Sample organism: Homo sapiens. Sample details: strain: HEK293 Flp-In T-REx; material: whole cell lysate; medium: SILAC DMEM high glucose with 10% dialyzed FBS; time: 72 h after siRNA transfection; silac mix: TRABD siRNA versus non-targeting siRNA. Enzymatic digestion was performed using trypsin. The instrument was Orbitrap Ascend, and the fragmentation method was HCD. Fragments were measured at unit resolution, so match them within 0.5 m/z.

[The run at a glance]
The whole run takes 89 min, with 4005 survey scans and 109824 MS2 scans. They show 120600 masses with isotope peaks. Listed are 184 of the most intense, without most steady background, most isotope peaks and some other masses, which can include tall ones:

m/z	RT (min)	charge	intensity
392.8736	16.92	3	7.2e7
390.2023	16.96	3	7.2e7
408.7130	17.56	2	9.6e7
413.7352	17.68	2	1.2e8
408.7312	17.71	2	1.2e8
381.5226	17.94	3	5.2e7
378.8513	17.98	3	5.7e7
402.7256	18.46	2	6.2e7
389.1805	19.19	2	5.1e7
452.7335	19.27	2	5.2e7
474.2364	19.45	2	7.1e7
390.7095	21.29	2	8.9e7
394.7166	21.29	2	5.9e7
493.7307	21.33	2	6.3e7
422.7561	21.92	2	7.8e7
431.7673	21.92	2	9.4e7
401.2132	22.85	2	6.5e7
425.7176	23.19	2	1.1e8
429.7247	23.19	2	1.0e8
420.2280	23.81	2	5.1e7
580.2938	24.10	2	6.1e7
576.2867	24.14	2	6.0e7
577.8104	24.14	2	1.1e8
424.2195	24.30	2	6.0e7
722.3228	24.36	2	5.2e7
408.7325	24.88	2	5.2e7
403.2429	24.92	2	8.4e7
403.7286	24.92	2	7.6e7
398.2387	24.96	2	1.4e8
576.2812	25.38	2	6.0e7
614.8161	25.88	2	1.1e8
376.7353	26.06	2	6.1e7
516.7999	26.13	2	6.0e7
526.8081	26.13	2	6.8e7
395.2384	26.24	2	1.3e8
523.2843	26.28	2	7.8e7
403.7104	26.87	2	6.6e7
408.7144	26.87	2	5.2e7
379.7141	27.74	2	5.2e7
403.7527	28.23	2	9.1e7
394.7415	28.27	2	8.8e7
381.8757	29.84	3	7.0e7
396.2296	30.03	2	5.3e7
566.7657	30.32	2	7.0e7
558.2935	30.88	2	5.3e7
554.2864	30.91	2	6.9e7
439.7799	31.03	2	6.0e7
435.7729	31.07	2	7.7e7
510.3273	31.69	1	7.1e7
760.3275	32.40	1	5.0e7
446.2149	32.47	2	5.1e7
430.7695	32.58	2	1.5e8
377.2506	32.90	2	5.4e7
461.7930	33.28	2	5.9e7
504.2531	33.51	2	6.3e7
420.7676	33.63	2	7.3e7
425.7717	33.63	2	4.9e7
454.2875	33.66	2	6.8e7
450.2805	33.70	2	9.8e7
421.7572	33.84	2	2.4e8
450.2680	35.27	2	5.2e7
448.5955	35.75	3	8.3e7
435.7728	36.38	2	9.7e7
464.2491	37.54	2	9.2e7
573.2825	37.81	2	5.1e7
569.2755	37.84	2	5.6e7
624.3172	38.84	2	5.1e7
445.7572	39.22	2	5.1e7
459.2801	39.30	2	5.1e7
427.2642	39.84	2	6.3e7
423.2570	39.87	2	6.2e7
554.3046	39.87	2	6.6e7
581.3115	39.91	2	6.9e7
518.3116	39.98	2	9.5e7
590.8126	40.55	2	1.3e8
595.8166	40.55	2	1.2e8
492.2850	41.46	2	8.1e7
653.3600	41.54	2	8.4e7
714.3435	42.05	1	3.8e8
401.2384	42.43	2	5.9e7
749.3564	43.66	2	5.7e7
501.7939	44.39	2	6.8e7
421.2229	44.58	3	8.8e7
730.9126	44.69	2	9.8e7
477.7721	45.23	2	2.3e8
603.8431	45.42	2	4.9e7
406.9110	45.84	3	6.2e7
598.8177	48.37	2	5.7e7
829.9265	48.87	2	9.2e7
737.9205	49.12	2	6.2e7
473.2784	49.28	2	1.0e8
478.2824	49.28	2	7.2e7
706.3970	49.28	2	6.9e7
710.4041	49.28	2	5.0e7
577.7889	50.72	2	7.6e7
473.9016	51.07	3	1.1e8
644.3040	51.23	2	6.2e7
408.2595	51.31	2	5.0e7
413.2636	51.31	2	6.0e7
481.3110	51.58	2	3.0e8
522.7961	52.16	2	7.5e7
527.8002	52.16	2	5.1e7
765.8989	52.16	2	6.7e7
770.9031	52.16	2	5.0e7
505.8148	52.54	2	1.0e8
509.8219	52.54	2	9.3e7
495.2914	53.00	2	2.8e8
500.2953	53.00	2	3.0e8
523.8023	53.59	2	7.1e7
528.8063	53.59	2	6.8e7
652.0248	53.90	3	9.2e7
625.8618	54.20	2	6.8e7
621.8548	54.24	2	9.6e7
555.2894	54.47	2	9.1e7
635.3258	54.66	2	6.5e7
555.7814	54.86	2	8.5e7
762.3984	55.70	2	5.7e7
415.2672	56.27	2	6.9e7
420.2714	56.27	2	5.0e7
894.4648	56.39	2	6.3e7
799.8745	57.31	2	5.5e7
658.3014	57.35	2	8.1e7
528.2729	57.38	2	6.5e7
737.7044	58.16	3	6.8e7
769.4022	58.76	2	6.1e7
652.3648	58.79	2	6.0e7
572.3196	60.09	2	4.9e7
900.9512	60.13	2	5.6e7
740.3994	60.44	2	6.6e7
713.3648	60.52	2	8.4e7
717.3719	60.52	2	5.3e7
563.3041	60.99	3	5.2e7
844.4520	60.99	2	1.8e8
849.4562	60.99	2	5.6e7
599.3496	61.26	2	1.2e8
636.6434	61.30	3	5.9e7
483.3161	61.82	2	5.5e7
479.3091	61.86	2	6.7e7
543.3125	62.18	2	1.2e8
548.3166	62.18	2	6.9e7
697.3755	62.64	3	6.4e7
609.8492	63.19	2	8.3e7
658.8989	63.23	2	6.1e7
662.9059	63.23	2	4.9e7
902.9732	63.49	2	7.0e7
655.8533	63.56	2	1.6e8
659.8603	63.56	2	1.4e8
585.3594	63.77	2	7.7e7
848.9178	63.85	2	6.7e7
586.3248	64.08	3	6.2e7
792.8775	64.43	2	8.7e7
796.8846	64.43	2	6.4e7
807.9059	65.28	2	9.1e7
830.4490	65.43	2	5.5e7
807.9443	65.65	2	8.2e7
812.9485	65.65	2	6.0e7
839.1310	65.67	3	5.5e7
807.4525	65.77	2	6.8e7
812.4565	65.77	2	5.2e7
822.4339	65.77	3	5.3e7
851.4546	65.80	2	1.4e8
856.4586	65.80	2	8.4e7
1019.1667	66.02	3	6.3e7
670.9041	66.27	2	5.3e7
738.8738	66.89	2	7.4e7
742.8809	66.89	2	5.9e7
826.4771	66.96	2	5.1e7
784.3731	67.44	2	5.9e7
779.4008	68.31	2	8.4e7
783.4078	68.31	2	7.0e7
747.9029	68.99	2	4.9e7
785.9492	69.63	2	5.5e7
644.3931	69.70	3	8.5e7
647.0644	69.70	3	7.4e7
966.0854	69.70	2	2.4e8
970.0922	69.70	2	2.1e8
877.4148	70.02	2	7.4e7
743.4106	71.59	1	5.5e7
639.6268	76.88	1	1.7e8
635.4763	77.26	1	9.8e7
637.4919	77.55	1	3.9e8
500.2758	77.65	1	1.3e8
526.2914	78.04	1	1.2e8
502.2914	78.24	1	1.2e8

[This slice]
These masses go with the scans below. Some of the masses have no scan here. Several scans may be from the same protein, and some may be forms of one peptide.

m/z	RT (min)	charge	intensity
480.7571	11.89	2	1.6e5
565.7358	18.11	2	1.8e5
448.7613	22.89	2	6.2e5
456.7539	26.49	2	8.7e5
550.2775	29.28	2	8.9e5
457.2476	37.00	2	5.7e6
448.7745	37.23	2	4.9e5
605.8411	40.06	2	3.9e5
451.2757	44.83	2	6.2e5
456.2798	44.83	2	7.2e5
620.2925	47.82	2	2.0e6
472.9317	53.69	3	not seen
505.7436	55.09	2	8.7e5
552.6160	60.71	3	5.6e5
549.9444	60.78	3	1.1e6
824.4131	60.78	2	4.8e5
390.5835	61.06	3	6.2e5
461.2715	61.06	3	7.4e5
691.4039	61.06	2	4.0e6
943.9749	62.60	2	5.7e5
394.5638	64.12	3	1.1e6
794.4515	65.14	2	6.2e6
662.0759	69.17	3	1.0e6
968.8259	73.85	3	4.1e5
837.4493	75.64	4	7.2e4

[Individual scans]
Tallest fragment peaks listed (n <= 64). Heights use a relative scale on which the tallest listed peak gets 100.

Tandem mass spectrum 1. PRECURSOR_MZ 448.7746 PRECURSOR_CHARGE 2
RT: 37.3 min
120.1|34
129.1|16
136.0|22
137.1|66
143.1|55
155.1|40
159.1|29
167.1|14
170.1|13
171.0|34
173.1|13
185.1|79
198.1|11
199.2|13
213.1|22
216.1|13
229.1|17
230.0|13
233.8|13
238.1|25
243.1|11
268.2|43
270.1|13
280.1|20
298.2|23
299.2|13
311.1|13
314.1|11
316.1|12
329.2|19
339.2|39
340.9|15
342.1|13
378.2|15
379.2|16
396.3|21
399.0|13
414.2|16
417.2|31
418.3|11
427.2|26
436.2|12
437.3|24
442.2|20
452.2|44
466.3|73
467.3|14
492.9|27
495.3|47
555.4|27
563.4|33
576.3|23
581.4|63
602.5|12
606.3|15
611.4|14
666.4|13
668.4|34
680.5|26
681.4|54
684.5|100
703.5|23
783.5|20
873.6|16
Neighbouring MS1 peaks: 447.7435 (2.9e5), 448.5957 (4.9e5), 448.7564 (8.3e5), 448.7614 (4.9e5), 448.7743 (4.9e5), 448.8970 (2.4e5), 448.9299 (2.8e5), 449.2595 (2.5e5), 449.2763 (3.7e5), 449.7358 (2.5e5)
Fragment annotation: 185.1: y1, 329.2: y3, 442.2: y4, 555.4: y5, 684.5: y6, 783.5: y7, 213.1: b2, 167.1: y1-H2O, 666.4: y6-H2O, 437.3: b4-H2O, 314.1: a3
Ranked matches:
#1 LVEIIGSR[Label:13C(6)15N(4)] [0.99]

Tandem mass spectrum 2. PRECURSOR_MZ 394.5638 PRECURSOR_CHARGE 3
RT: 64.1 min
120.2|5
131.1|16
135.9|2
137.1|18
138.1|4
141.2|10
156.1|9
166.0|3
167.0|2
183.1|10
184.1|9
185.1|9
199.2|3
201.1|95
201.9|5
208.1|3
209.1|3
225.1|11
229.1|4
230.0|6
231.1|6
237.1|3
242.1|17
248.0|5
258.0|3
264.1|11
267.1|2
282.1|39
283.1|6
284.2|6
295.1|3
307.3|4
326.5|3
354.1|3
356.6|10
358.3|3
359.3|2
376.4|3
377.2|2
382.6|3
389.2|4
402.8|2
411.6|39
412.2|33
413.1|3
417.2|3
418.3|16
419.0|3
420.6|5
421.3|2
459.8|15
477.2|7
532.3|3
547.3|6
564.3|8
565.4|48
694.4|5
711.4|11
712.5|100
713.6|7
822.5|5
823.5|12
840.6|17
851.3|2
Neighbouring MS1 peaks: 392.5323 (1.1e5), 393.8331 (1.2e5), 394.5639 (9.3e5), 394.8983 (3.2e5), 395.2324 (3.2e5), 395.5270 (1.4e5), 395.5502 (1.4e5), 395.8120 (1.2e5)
Fragment annotation: 185.1: y1, 282.1: y2, 418.3: y3, 565.4: y4, 712.5: y5, 840.6: y6, 229.1: b2, 264.1: y2-H2O, 823.5: y6-NH3, 201.1: a2, 356.6: y8 3+ or y5 2+, 120.2: imm F, 713.6: y5 isotope
Ranked matches:
#1 DLLQFFK[Label:13C(6)15N(2)]PR[Label:13C(6)15N(4)] [0.99]

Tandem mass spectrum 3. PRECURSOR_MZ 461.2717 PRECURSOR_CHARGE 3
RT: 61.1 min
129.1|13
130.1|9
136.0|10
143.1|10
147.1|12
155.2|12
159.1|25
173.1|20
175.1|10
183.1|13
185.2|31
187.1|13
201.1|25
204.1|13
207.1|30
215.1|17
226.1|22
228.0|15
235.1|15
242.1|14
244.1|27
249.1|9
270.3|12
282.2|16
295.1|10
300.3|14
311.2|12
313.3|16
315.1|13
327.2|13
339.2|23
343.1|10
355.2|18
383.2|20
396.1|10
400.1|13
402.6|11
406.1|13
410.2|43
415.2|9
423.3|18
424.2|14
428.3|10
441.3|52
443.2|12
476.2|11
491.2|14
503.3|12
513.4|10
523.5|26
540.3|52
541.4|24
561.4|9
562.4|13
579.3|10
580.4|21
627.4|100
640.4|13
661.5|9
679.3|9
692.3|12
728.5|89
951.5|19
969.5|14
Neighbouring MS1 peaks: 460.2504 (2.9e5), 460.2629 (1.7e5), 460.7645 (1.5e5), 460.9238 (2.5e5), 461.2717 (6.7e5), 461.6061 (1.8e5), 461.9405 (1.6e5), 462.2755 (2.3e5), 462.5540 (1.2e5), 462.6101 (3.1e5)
Fragment annotation: 185.2: y1, 313.3: y2, 441.3: y3, 540.3: y4, 627.4: y5, 728.5: y6, 969.5: y9, 201.1: b2, 300.3: b3, 207.1: b4 2+, 423.3: y3-H2O, 183.1: b2-H2O, 282.2: b3-H2O, 173.1: a2
Ranked matches:
#1 LSVLGAITSVQQR[Label:13C(6)15N(4)] [0.99]

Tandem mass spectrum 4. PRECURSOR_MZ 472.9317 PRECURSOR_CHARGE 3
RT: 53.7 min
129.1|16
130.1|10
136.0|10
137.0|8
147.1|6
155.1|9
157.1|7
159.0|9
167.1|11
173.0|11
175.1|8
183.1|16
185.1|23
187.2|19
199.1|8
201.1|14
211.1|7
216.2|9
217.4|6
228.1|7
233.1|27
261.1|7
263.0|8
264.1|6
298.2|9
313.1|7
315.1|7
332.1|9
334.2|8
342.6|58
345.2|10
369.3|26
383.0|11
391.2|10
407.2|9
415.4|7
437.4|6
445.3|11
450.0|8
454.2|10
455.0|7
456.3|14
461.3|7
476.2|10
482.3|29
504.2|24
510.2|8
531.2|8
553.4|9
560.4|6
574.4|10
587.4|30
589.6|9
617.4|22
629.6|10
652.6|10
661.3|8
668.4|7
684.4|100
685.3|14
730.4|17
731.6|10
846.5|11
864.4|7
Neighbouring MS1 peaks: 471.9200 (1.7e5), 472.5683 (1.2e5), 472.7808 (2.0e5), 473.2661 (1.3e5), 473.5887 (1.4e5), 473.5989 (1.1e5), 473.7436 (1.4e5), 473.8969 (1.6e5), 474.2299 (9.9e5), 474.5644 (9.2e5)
Fragment annotation: 185.1: y1, 298.2: y2, 369.3: y3, 482.3: y4, 553.4: y5, 668.4: y6, 201.1: b2, 864.4: b8, 560.4: b11 2+, 167.1: y1-H2O, 183.1: b2-H2O, 391.2: b4-H2O, 846.5: b8-H2O, 173.0: a2, 383.0: y7-H2O 2+ or y10 3+
Ranked matches:
#1 EAAHLLNDALAIR[Label:13C(6)15N(4)] [0.99]

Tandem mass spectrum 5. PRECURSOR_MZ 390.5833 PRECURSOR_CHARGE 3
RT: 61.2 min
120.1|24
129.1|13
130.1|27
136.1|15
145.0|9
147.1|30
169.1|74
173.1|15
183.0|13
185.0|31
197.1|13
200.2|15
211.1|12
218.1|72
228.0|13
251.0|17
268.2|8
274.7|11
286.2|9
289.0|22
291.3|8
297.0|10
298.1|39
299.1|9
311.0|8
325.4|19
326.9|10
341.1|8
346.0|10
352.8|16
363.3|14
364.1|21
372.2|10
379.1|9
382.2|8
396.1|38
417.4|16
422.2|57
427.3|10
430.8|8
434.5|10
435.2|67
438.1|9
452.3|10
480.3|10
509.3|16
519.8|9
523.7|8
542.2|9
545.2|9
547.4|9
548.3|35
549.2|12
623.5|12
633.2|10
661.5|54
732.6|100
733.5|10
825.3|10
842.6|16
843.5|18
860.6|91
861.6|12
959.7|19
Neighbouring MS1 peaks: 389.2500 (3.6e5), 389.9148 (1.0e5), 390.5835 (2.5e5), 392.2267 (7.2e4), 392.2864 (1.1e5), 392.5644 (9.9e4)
Fragment annotation: 185.0: y1, 298.1: y2, 435.2: y3, 218.1: y3 2+, 548.3: y4, 274.7: y4 2+, 661.5: y5, 732.6: y6, 860.6: y7, 430.8: y7 2+, 959.7: y8, 480.3: y8 2+, 509.3: b5, 843.5: y7-NH3, 549.2: y4 isotope, 733.5: y6 isotope, 861.6: y7 isotope
Ranked matches:
#1 IPVQALLHLR[Label:13C(6)15N(4)] [0.99]

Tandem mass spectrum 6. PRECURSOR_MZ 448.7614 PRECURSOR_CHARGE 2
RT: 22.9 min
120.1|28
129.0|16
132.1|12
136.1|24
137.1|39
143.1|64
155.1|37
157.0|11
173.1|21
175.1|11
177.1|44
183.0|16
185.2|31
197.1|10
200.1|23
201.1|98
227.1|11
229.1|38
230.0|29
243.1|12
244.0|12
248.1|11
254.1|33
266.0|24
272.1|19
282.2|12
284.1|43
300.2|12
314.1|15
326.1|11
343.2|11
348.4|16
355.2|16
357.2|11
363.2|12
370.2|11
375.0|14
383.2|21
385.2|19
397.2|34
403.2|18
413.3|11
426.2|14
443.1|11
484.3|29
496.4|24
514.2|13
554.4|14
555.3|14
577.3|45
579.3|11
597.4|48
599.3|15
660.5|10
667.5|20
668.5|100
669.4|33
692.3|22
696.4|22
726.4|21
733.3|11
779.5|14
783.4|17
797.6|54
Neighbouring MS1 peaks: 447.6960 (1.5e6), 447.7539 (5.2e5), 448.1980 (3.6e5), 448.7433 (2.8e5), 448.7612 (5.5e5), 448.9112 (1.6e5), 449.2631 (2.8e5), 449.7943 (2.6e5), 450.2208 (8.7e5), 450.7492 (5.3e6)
Fragment annotation: 155.1: y1, 284.1: y2, 397.2: y3, 496.4: y4, 597.4: y5, 668.5: y6, 797.6: y7, 229.1: b2, 300.2: b3, 137.1: y1-H2O, 579.3: y5-H2O, 779.5: y7-H2O, 282.2: b3-H2O, 383.2: b4-H2O, 201.1: a2, 272.1: a3, 669.4: y6 isotope
Ranked matches:
#1 VEATVIEK[Label:13C(6)15N(2)] [0.99]

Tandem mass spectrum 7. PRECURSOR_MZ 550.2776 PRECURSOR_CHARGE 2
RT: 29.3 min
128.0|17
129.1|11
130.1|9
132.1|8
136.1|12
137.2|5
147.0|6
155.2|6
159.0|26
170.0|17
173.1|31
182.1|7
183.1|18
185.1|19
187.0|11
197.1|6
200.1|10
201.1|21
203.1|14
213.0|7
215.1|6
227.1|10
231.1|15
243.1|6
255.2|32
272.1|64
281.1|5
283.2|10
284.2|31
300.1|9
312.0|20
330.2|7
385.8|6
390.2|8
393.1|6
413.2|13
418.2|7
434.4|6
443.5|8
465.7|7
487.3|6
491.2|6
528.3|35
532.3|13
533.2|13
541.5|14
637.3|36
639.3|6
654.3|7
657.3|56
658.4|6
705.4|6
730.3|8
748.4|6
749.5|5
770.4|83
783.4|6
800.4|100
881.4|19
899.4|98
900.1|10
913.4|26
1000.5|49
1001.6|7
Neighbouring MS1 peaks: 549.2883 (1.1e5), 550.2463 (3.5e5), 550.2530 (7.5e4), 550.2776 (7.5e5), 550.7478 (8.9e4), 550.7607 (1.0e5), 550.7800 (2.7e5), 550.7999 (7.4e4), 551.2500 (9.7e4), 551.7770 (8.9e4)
Fragment annotation: 185.1: y1, 284.2: y2, 413.2: y3, 528.3: y4, 657.3: y5, 770.4: y6, 385.8: y6 2+, 899.4: y7, 1000.5: y8, 201.1: b2, 330.2: b3, 639.3: y5-H2O, 881.4: y7-H2O, 183.1: b2-H2O, 173.1: a2, 541.5: precursor-H2O 2+, 658.4: y5 isotope, 1001.6: y8 isotope
Ranked matches:
#1 VTELEDEVR[Label:13C(6)15N(4)] [0.99]

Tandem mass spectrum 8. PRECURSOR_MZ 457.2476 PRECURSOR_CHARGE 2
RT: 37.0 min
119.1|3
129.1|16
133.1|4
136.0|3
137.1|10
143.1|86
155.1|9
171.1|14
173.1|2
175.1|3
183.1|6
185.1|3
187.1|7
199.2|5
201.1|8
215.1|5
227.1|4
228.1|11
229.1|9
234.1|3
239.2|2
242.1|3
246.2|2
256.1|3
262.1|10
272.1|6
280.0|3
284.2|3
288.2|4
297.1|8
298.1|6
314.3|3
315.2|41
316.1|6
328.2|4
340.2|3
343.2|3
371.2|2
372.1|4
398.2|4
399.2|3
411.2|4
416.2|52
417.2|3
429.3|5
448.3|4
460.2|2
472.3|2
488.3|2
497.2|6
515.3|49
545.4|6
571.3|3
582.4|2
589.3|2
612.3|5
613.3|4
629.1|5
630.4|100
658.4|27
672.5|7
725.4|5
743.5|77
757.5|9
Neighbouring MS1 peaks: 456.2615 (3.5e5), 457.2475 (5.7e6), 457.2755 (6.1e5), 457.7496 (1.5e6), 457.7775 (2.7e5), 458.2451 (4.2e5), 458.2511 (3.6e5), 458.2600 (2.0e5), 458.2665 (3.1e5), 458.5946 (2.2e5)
Fragment annotation: 155.1: y1, 315.2: y2, 416.2: y3, 515.3: y4, 630.4: y5, 743.5: y6, 171.1: b2, 284.2: b3, 137.1: y1-H2O, 297.1: y2-H2O, 398.2: y3-H2O, 497.2: y4-H2O, 612.3: y5-H2O, 725.4: y6-H2O, 143.1: a2, 256.1: a3, 417.2: y3 isotope
Ranked matches:
#1 GLLDVTC[Carbamidomethyl]K[Label:13C(6)15N(2)] [0.99]

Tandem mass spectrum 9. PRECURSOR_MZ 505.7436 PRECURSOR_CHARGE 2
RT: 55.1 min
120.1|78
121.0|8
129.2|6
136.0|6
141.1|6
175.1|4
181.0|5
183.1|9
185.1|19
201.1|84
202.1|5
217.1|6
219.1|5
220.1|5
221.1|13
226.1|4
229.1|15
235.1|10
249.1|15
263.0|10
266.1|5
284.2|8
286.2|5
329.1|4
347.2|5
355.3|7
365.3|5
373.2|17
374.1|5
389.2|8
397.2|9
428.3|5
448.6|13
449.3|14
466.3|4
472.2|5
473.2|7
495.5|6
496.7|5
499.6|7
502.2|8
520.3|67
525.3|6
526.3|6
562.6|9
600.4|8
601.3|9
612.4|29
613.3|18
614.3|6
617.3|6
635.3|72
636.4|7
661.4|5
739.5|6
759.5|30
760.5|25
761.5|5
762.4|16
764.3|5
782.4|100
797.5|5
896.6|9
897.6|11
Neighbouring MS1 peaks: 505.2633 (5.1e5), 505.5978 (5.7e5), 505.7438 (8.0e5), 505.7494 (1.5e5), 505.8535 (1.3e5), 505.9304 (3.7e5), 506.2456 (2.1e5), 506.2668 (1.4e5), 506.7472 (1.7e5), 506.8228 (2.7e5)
Fragment annotation: 185.1: y1, 286.2: y2, 373.2: y3, 520.3: y4, 635.3: y5, 782.4: y6, 229.1: b2, 355.3: y3-H2O, 502.2: y4-H2O, 617.3: y5-H2O, 764.3: y6-H2O, 473.2: b4-H2O, 201.1: a2, 120.1: imm F, 374.1: y3 isotope, 636.4: y5 isotope
Ranked matches:
#1 DLFDFSTR[Label:13C(6)15N(4)] [0.99]

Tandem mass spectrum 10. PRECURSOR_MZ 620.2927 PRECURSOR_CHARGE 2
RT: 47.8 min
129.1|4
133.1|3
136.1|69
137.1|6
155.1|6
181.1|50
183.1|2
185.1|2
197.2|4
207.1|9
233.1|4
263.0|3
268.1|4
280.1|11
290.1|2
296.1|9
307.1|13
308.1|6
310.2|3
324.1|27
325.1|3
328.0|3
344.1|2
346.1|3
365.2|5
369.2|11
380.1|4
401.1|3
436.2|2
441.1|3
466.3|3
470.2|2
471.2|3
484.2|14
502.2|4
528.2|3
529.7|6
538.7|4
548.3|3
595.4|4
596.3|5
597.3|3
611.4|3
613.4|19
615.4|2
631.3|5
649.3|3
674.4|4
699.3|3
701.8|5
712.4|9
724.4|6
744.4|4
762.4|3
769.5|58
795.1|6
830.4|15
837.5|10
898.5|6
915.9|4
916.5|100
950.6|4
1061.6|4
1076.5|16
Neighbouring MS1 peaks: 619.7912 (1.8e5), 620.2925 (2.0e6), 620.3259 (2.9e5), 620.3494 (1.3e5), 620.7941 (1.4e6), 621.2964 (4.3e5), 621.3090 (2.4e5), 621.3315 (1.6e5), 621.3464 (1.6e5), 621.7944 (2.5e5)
Fragment annotation: 155.1: y1, 268.1: y2, 369.2: y3, 484.2: y4, 613.4: y5, 712.4: y6, 769.5: y7, 916.5: y8, 1076.5: y9, 324.1: b2, 471.2: b3, 528.2: b4, 466.3: y4-H2O, 595.4: y5-H2O, 596.3: y5-NH3, 898.5: y8-H2O, 296.1: a2, 307.1: y5 2+ or b2-NH3, 611.4: precursor-H2O 2+
Ranked matches:
#1 YC[Carbamidomethyl]FGVEDTLK[Label:13C(6)15N(2)] [0.99]

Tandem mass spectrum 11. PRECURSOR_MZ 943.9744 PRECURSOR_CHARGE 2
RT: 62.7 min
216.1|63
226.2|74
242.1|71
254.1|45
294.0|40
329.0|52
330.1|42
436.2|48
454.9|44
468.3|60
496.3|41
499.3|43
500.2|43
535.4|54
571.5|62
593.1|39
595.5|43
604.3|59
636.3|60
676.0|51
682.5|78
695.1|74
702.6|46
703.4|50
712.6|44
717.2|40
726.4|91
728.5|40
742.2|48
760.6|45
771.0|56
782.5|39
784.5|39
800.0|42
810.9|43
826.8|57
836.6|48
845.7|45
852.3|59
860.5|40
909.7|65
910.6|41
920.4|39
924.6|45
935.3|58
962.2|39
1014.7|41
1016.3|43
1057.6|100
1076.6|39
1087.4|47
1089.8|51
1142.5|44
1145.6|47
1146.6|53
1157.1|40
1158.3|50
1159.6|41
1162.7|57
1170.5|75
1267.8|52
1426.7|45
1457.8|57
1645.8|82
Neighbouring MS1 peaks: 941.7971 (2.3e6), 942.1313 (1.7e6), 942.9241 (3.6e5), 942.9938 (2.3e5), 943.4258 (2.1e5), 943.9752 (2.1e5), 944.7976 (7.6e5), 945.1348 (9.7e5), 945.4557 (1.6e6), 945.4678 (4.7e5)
Fragment annotation: 226.2: y2, 468.3: y4, 682.5: y6, 1057.6: y9, 1170.5: y10, 1645.8: y15, 242.1: b2, 329.0: b3, 717.2: b7, 935.3: precursor-H2O 2+
Ranked matches:
#1 LQSSDGEIFEVDVEIAK[Label:13C(6)15N(2)] [0.99]

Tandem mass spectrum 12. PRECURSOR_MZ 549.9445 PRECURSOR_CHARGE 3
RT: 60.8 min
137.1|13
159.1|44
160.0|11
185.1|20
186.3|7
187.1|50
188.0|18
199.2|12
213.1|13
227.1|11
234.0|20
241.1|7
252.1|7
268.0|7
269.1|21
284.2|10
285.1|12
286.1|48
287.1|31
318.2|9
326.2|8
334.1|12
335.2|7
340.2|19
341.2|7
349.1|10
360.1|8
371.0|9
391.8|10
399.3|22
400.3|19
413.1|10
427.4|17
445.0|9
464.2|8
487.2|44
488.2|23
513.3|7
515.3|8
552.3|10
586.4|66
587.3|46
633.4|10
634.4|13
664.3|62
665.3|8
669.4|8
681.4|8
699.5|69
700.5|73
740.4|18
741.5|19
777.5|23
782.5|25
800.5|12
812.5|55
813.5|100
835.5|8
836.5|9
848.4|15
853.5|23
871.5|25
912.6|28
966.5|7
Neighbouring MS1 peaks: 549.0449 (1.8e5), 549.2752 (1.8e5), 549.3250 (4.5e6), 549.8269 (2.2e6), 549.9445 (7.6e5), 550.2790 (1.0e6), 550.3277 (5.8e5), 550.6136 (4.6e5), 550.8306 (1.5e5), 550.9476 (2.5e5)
Fragment annotation: 234.0: y2, 349.1: y3, 464.2: y4, 664.3: y6, 777.5: y7, 848.4: y8, 285.1: b2, 515.3: b4, 586.4: b5, 699.5: b6, 800.5: b7, 871.5: b8, 681.4: b6-H2O, 391.8: b7-H2O 2+, 853.5: b8-H2O, 427.4: b8-H2O 2+, 966.5: b9-H2O, 665.3: y6 isotope
Ranked matches:
#1 FHTEALTALLSDDSK [0.99]

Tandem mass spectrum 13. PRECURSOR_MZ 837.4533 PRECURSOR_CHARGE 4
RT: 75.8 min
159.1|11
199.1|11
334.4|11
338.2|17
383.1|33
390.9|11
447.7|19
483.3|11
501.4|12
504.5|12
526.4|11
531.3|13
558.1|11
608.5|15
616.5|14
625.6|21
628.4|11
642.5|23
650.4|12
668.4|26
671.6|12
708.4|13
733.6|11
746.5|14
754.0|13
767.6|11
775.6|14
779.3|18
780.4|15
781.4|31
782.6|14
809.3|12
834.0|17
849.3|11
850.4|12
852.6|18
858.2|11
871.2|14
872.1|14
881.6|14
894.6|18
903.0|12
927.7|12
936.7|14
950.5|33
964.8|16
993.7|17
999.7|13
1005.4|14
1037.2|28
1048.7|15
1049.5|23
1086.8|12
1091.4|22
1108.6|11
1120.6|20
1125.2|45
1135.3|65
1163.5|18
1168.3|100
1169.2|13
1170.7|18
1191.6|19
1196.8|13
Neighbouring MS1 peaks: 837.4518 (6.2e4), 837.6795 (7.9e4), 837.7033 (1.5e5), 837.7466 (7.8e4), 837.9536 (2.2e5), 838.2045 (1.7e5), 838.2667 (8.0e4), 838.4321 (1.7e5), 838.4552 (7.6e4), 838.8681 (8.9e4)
Fragment annotation: 642.5: y5, 852.6: y7, 993.7: y17 2+, 1037.2: y18 2+, 1086.8: y19 2+, 1135.3: y20 2+, 1170.7: y21 2+, 526.4: b5, 668.4: b7, 781.4: b8, 894.6: b9, 1191.6: b23 2+, 650.4: b7-H2O
Ranked matches:
#1 [Carbamidomethyl]-GPVTNAAILLAPVSMLSSDFRPSLPLPHFNK [0.25]
#2 something else [0.75]

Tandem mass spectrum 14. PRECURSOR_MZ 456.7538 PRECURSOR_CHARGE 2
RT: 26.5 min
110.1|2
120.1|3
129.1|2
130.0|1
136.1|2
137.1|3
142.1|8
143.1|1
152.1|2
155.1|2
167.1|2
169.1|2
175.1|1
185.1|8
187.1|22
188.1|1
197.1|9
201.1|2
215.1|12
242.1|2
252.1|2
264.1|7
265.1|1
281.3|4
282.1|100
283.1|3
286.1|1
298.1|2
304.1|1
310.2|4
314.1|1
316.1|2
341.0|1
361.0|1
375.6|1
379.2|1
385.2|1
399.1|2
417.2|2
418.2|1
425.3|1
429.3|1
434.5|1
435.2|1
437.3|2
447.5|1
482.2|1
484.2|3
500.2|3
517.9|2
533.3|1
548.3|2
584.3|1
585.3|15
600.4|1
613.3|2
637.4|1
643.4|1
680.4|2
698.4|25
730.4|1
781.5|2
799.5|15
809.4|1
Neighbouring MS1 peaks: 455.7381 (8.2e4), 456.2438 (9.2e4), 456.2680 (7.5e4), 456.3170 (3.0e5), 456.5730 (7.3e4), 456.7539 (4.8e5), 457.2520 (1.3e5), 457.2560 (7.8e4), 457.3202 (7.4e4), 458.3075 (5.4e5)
Fragment annotation: 185.1: y1, 282.1: y2, 484.2: y4, 585.3: y5, 698.4: y6, 799.5: y7, 215.1: b2, 264.1: y2-H2O, 197.1: b2-H2O, 310.2: b3-H2O, 187.1: a2
Ranked matches:
#1 ITLTSDPR[Label:13C(6)15N(4)] [0.99]

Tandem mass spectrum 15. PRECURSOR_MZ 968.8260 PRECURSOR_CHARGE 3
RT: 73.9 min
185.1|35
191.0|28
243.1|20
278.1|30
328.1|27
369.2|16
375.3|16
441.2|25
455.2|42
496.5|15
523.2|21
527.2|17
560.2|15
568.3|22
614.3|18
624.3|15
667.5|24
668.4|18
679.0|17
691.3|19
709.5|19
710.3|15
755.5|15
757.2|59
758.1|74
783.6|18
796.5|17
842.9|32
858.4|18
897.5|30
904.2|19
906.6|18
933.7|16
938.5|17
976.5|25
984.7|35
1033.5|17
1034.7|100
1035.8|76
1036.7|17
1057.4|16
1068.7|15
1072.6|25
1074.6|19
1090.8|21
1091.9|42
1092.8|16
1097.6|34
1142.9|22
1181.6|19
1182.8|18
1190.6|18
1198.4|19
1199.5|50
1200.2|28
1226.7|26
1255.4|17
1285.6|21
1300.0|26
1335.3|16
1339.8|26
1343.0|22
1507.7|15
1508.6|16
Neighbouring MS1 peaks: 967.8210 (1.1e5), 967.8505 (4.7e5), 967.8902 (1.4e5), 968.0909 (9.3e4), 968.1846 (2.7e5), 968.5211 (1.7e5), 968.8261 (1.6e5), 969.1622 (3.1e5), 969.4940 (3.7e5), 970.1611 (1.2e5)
Fragment annotation: 455.2: y4, 568.3: y5, 667.5: y6, 796.5: y7, 897.5: y8, 984.7: y9, 1097.6: y10, 1226.7: y11, 1339.8: y12, 328.1: b3, 441.2: b4, 691.3: b6, 783.6: b15 2+, 185.1: a2
Ranked matches:
#1 LVDISYGGENGFNQAIELSTEVLSNVK[Label:13C(6)15N(2)] [0.99]

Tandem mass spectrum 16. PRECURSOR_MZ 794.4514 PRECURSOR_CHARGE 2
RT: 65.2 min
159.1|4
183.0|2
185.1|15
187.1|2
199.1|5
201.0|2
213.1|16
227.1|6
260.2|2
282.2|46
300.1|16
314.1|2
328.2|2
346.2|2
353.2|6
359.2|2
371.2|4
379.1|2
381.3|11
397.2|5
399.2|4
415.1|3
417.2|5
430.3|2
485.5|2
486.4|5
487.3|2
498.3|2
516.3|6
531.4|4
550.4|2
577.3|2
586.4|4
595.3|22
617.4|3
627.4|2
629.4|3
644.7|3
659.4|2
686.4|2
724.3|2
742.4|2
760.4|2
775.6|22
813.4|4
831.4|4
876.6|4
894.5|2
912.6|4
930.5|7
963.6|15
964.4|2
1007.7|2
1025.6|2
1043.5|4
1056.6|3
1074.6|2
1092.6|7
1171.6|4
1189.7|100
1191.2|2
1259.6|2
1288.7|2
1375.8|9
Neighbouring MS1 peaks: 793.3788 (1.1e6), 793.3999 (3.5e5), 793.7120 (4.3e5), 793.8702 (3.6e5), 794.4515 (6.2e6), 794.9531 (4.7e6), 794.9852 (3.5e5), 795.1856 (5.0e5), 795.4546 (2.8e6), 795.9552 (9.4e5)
Fragment annotation: 260.2: y2, 430.3: y4, 531.4: y5, 775.6: y7, 876.6: y8, 963.6: y9, 1092.6: y10, 1189.7: y11, 595.3: y11 2+, 1375.8: y13, 213.1: b2, 300.1: b3, 399.2: b4, 813.4: b8, 1074.6: y10-H2O, 1171.6: y11-H2O, 586.4: y11-H2O 2+, 282.2: b3-H2O, 381.3: b4-H2O, 185.1: a2, 371.2: a4, 964.4: y9 isotope
Ranked matches:
#1 VLSVPESTPFTAVLK [0.99]

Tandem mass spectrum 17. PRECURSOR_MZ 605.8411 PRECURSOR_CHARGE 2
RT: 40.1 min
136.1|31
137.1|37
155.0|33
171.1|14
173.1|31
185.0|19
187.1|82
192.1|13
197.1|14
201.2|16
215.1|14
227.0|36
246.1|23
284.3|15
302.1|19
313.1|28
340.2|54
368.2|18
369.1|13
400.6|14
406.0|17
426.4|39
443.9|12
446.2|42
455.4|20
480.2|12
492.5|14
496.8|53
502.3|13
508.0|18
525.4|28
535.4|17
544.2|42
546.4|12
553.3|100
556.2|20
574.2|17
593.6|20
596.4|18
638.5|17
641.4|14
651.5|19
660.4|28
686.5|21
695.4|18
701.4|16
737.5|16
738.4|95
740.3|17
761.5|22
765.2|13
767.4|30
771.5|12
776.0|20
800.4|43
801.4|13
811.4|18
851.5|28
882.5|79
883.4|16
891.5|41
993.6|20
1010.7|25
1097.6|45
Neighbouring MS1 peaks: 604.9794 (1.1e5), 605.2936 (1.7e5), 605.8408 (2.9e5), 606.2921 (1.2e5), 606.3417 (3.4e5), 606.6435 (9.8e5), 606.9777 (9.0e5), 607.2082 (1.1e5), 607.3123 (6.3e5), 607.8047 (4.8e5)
Fragment annotation: 155.0: y1, 313.1: y3, 426.4: y4, 525.4: y5, 638.5: y6, 767.4: y7, 882.5: y8, 1010.7: y9, 1097.6: y10, 201.2: b2, 686.5: b6, 137.1: y1-H2O, 993.6: y9-NH3, 556.2: b5-NH3, 173.1: a2, 883.4: y8 isotope
Ranked matches:
#1 LSQDEIVLGTK[Label:13C(6)15N(2)] [0.99]

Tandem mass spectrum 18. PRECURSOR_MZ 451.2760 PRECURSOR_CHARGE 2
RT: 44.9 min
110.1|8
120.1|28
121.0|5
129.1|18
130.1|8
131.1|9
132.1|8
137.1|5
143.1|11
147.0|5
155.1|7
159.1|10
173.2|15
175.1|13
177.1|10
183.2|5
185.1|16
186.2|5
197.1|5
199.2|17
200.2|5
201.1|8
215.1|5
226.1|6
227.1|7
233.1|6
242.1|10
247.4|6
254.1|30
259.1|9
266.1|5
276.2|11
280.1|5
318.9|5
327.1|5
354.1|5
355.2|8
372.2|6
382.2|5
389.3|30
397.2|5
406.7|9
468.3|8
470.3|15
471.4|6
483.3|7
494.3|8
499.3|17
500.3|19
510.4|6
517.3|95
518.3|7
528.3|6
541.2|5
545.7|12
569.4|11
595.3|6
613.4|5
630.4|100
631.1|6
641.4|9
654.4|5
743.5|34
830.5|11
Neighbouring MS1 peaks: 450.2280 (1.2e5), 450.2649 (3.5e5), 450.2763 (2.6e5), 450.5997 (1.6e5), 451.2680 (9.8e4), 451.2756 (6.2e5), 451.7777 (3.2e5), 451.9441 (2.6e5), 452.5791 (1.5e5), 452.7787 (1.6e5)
Fragment annotation: 175.1: y1, 276.2: y2, 389.3: y3, 517.3: y4, 630.4: y5, 743.5: y6, 830.5: y7, 159.1: b2, 499.3: y4-H2O, 500.3: y4-NH3, 613.4: y5-NH3, 254.1: b3-H2O, 131.1: a2, 259.1: y2-NH3 or y4 2+, 518.3: y4 isotope
Ranked matches:
#1 ASLLQLTR [0.99]

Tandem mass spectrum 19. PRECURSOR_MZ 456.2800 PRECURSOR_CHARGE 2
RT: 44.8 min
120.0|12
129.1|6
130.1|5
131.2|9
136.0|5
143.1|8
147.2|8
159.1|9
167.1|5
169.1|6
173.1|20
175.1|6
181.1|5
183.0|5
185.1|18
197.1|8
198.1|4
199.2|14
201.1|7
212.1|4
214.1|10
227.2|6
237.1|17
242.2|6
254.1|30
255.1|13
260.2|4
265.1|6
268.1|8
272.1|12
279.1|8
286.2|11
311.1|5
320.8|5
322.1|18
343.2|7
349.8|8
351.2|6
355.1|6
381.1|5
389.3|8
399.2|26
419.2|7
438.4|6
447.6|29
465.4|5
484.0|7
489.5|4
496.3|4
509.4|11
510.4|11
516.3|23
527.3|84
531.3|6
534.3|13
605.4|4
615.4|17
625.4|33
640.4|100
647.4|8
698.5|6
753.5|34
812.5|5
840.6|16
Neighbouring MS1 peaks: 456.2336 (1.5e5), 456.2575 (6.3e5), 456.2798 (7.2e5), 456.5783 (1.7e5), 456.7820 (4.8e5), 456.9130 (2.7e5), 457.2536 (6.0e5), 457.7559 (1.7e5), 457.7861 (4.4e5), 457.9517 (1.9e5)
Against scan 18, the neutral mass is about 10.01 Da heavier. Recurring here: scan 18's b2. Moved by the same mass: scan 18's y1 to 185.1, y2 to 286.2, y3 to 399.2, y4 to 527.3, y5 to 640.4.
Fragment annotation: 185.1: y1, 286.2: y2, 399.2: y3, 527.3: y4, 640.4: y5, 320.8: y5 2+, 753.5: y6, 840.6: y7, 159.1: b2, 272.1: b3, 167.1: y1-H2O, 268.1: y2-H2O, 254.1: b3-H2O, 496.3: b5-NH3, 131.2: a2
Ranked matches:
#1 ASLLQLTR[Label:13C(6)15N(4)] [0.99]

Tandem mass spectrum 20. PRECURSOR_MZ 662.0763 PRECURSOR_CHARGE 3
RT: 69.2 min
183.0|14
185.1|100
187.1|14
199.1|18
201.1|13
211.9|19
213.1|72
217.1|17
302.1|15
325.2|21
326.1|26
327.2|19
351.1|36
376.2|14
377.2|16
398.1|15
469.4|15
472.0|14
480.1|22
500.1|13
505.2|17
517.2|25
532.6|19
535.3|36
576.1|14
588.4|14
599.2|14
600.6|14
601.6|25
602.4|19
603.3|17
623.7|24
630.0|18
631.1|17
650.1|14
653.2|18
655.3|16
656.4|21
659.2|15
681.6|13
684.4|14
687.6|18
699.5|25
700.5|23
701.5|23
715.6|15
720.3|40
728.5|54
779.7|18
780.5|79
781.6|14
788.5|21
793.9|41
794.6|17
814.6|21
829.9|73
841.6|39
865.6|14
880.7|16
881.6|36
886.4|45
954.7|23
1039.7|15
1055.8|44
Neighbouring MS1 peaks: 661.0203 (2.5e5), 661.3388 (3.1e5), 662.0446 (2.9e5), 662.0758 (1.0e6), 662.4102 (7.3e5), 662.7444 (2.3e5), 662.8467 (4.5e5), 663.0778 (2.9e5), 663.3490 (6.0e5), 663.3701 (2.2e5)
Fragment annotation: 325.2: y3, 535.3: y5, 728.5: y7, 841.6: y8, 954.7: y9, 1055.8: y10, 659.2: y12 2+, 780.5: y15 2+, 829.9: y16 2+, 886.4: y17 2+, 213.1: b2, 326.1: b3, 185.1: a2, 656.4: precursor-H2O 3+
Ranked matches:
#1 VLLVGADNFTLLGK[Label:13C(6)15N(2)]PLLGK[Label:13C(6)15N(2)] [0.99]

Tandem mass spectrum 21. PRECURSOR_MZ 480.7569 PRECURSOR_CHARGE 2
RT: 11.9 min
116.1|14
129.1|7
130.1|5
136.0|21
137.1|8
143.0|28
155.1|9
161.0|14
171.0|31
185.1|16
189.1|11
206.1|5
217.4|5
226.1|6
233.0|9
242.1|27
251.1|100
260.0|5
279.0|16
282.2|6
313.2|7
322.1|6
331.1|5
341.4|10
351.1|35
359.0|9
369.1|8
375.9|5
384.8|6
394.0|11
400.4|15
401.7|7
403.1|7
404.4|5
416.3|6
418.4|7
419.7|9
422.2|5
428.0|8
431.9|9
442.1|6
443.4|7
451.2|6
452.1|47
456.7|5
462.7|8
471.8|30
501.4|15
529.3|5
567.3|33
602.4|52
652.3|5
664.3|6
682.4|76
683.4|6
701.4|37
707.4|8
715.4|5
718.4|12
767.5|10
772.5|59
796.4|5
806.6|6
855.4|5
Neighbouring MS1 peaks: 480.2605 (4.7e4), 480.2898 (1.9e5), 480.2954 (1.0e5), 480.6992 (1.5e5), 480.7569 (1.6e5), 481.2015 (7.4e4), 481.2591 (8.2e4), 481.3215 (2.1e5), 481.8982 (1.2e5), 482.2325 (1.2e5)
Fragment annotation: 155.1: y1, 226.1: y2, 313.2: y3, 400.4: y4, 501.4: y5, 251.1: y5 2+, 602.4: y6, 701.4: y7, 351.1: y7 2+, 772.5: y8, 189.1: b2, 260.0: b3, 806.6: b9, 242.1: b3-H2O, 161.0: a2, 707.4: a8, 471.8: precursor-H2O 2+
Ranked matches:
#1 STAVTTSSAK[Label:13C(6)15N(2)] [0.99]

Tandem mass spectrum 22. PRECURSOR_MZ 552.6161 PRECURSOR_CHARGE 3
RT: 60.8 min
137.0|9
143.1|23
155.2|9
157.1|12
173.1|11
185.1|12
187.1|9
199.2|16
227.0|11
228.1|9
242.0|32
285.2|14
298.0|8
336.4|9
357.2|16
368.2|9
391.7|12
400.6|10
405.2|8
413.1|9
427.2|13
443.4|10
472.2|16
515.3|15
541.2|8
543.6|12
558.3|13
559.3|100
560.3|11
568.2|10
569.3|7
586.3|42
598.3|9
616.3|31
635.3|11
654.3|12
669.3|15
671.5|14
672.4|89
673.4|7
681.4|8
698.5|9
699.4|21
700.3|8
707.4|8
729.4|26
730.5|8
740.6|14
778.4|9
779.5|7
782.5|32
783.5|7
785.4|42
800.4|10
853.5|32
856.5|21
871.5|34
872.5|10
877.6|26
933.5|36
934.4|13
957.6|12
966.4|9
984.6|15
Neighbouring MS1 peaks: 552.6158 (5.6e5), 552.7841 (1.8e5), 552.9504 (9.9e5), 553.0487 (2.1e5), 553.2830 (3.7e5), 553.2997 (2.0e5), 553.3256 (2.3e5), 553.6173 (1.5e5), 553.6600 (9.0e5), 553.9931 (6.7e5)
Relative to scan 12, this peptide measures about 8.01 Da heavier. Shared peaks include scan 12's b2, b4, b5, b6, b7 and b8. Shifted by that mass: scan 12's y2 to 242.0, y3 to 357.2, y4 to 472.2, y6 to 672.4, y7 to 785.4.
Fragment annotation: 155.2: y1, 242.0: y2, 357.2: y3, 472.2: y4, 559.3: y5, 672.4: y6, 785.4: y7, 856.5: y8, 957.6: y9, 285.2: b2, 143.1: b2 2+, 515.3: b4, 586.3: b5, 699.4: b6, 800.4: b7, 871.5: b8, 984.6: b9, 541.2: y5-H2O, 654.3: y6-H2O, 368.2: b3-H2O, 681.4: b6-H2O, 391.7: b7-H2O 2+, 427.2: b8-H2O 2+, 558.3: a5, 560.3: y5 isotope, 673.4: y6 isotope, 700.3: b6 isotope, 872.5: b8 isotope
Ranked matches:
#1 FHTEALTALLSDDSK[Label:13C(6)15N(2)] [0.99]

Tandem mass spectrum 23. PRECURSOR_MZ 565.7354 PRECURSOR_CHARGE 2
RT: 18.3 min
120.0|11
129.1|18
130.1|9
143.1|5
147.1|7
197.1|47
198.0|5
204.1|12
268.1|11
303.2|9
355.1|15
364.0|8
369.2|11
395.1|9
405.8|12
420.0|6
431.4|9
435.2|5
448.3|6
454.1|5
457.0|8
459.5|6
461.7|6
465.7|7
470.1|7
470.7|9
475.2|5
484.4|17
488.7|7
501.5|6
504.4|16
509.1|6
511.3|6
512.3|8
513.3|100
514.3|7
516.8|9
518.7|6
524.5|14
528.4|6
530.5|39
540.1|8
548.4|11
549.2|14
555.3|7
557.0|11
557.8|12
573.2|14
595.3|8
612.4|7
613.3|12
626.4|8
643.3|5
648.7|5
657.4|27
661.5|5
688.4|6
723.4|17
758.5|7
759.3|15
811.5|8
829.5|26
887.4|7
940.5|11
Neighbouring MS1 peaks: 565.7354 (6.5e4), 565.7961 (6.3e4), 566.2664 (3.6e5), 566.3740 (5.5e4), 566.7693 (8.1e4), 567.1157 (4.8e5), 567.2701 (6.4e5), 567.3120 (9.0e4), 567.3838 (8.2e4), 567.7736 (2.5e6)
Fragment annotation: 573.2: y4, 759.3: y5, 887.4: y6, 395.1: y3-H2O, 555.3: y4-H2O, 355.1: b3-NH3, 557.0: precursor-H2O 2+
Ranked matches:
#1 ENQWC[Carbamidomethyl]EEK[Label:13C(6)15N(2)] [0.55]
#2 something else [0.45]

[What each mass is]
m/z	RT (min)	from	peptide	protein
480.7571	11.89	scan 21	STAVTTSSAK[Label:13C(6)15N(2)]	RALY
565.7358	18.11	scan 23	ENQWC[Carbamidomethyl]EEK[Label:13C(6)15N(2)] (uncertain)	SKP1, if the peptide is right
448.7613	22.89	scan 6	VEATVIEK[Label:13C(6)15N(2)]	MRPL21
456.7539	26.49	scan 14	ITLTSDPR[Label:13C(6)15N(4)]	UFM1
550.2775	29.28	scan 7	VTELEDEVR[Label:13C(6)15N(4)]	WDR18
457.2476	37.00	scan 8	GLLDVTC[Carbamidomethyl]K[Label:13C(6)15N(2)]	SKP1
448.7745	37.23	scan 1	LVEIIGSR[Label:13C(6)15N(4)]	ECHDC1
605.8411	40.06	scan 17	LSQDEIVLGTK[Label:13C(6)15N(2)]	KLC2
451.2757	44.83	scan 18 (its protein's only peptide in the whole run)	ASLLQLTR	SPC24 (rests on one peptide)
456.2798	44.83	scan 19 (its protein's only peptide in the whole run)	ASLLQLTR[Label:13C(6)15N(4)]	SPC24 (rests on one peptide)
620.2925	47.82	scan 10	YC[Carbamidomethyl]FGVEDTLK[Label:13C(6)15N(2)]	ETF1
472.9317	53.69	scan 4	EAAHLLNDALAIR[Label:13C(6)15N(4)]	KLC2
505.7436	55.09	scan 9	DLFDFSTR[Label:13C(6)15N(4)]	WDR18
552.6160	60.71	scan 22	FHTEALTALLSDDSK[Label:13C(6)15N(2)]	ETF1
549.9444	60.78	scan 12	FHTEALTALLSDDSK	ETF1
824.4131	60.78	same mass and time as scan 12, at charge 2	FHTEALTALLSDDSK	ETF1
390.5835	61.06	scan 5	IPVQALLHLR[Label:13C(6)15N(4)]	GNL1
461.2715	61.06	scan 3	LSVLGAITSVQQR[Label:13C(6)15N(4)]	ETF1
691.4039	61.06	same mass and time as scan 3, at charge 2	LSVLGAITSVQQR[Label:13C(6)15N(4)]	ETF1
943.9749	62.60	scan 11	LQSSDGEIFEVDVEIAK[Label:13C(6)15N(2)]	SKP1
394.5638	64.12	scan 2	DLLQFFK[Label:13C(6)15N(2)]PR[Label:13C(6)15N(4)]	USP7
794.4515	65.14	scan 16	VLSVPESTPFTAVLK	UFM1
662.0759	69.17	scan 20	VLLVGADNFTLLGK[Label:13C(6)15N(2)]PLLGK[Label:13C(6)15N(2)]	MRPL21
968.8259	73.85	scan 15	LVDISYGGENGFNQAIELSTEVLSNVK[Label:13C(6)15N(2)]	ETF1
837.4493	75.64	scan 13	[Carbamidomethyl]-GPVTNAAILLAPVSMLSSDFRPSLPLPHFNK (only a guess)	WDR18, if the peptide is right

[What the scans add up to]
- Scans 3, 10, 12, 15 and 22: 4 peptides of Eukaryotic peptide chain release factor subunit 1 (ETF1, P62495). These scans cover residues 69-81, 131-145, 253-279 and 301-310 of its 437 residues.
- Scans 4 and 17: 2 peptides of Kinesin light chain 2 (KLC2, Q9H0B6). These scans cover residues 12-22 and 258-270 of its 622 residues.
- Scans 6 and 20: 2 peptides of Large ribosomal subunit protein bL21m (MRPL21, Q7Z2W9). These scans cover residues 133-151 and 156-163 of its 205 residues.
- Scans 7 and 9: 2 peptides of WD repeat-containing protein 18 (WDR18, Q9BV38). These scans cover residues 402-410 and 418-425 of its 432 residues. Scan 13 may belong here too.
- Scans 8 and 11: 2 peptides of S-phase kinase-associated protein 1 (SKP1, P63208). These scans cover residues 6-22 and 114-121 of its 163 residues. Scan 23 may belong here too.
- Scans 14 and 16: 2 peptides of Ubiquitin-fold modifier 1 (UFM1, P61960). These scans cover residues 8-15 and 20-34 of its 85 residues.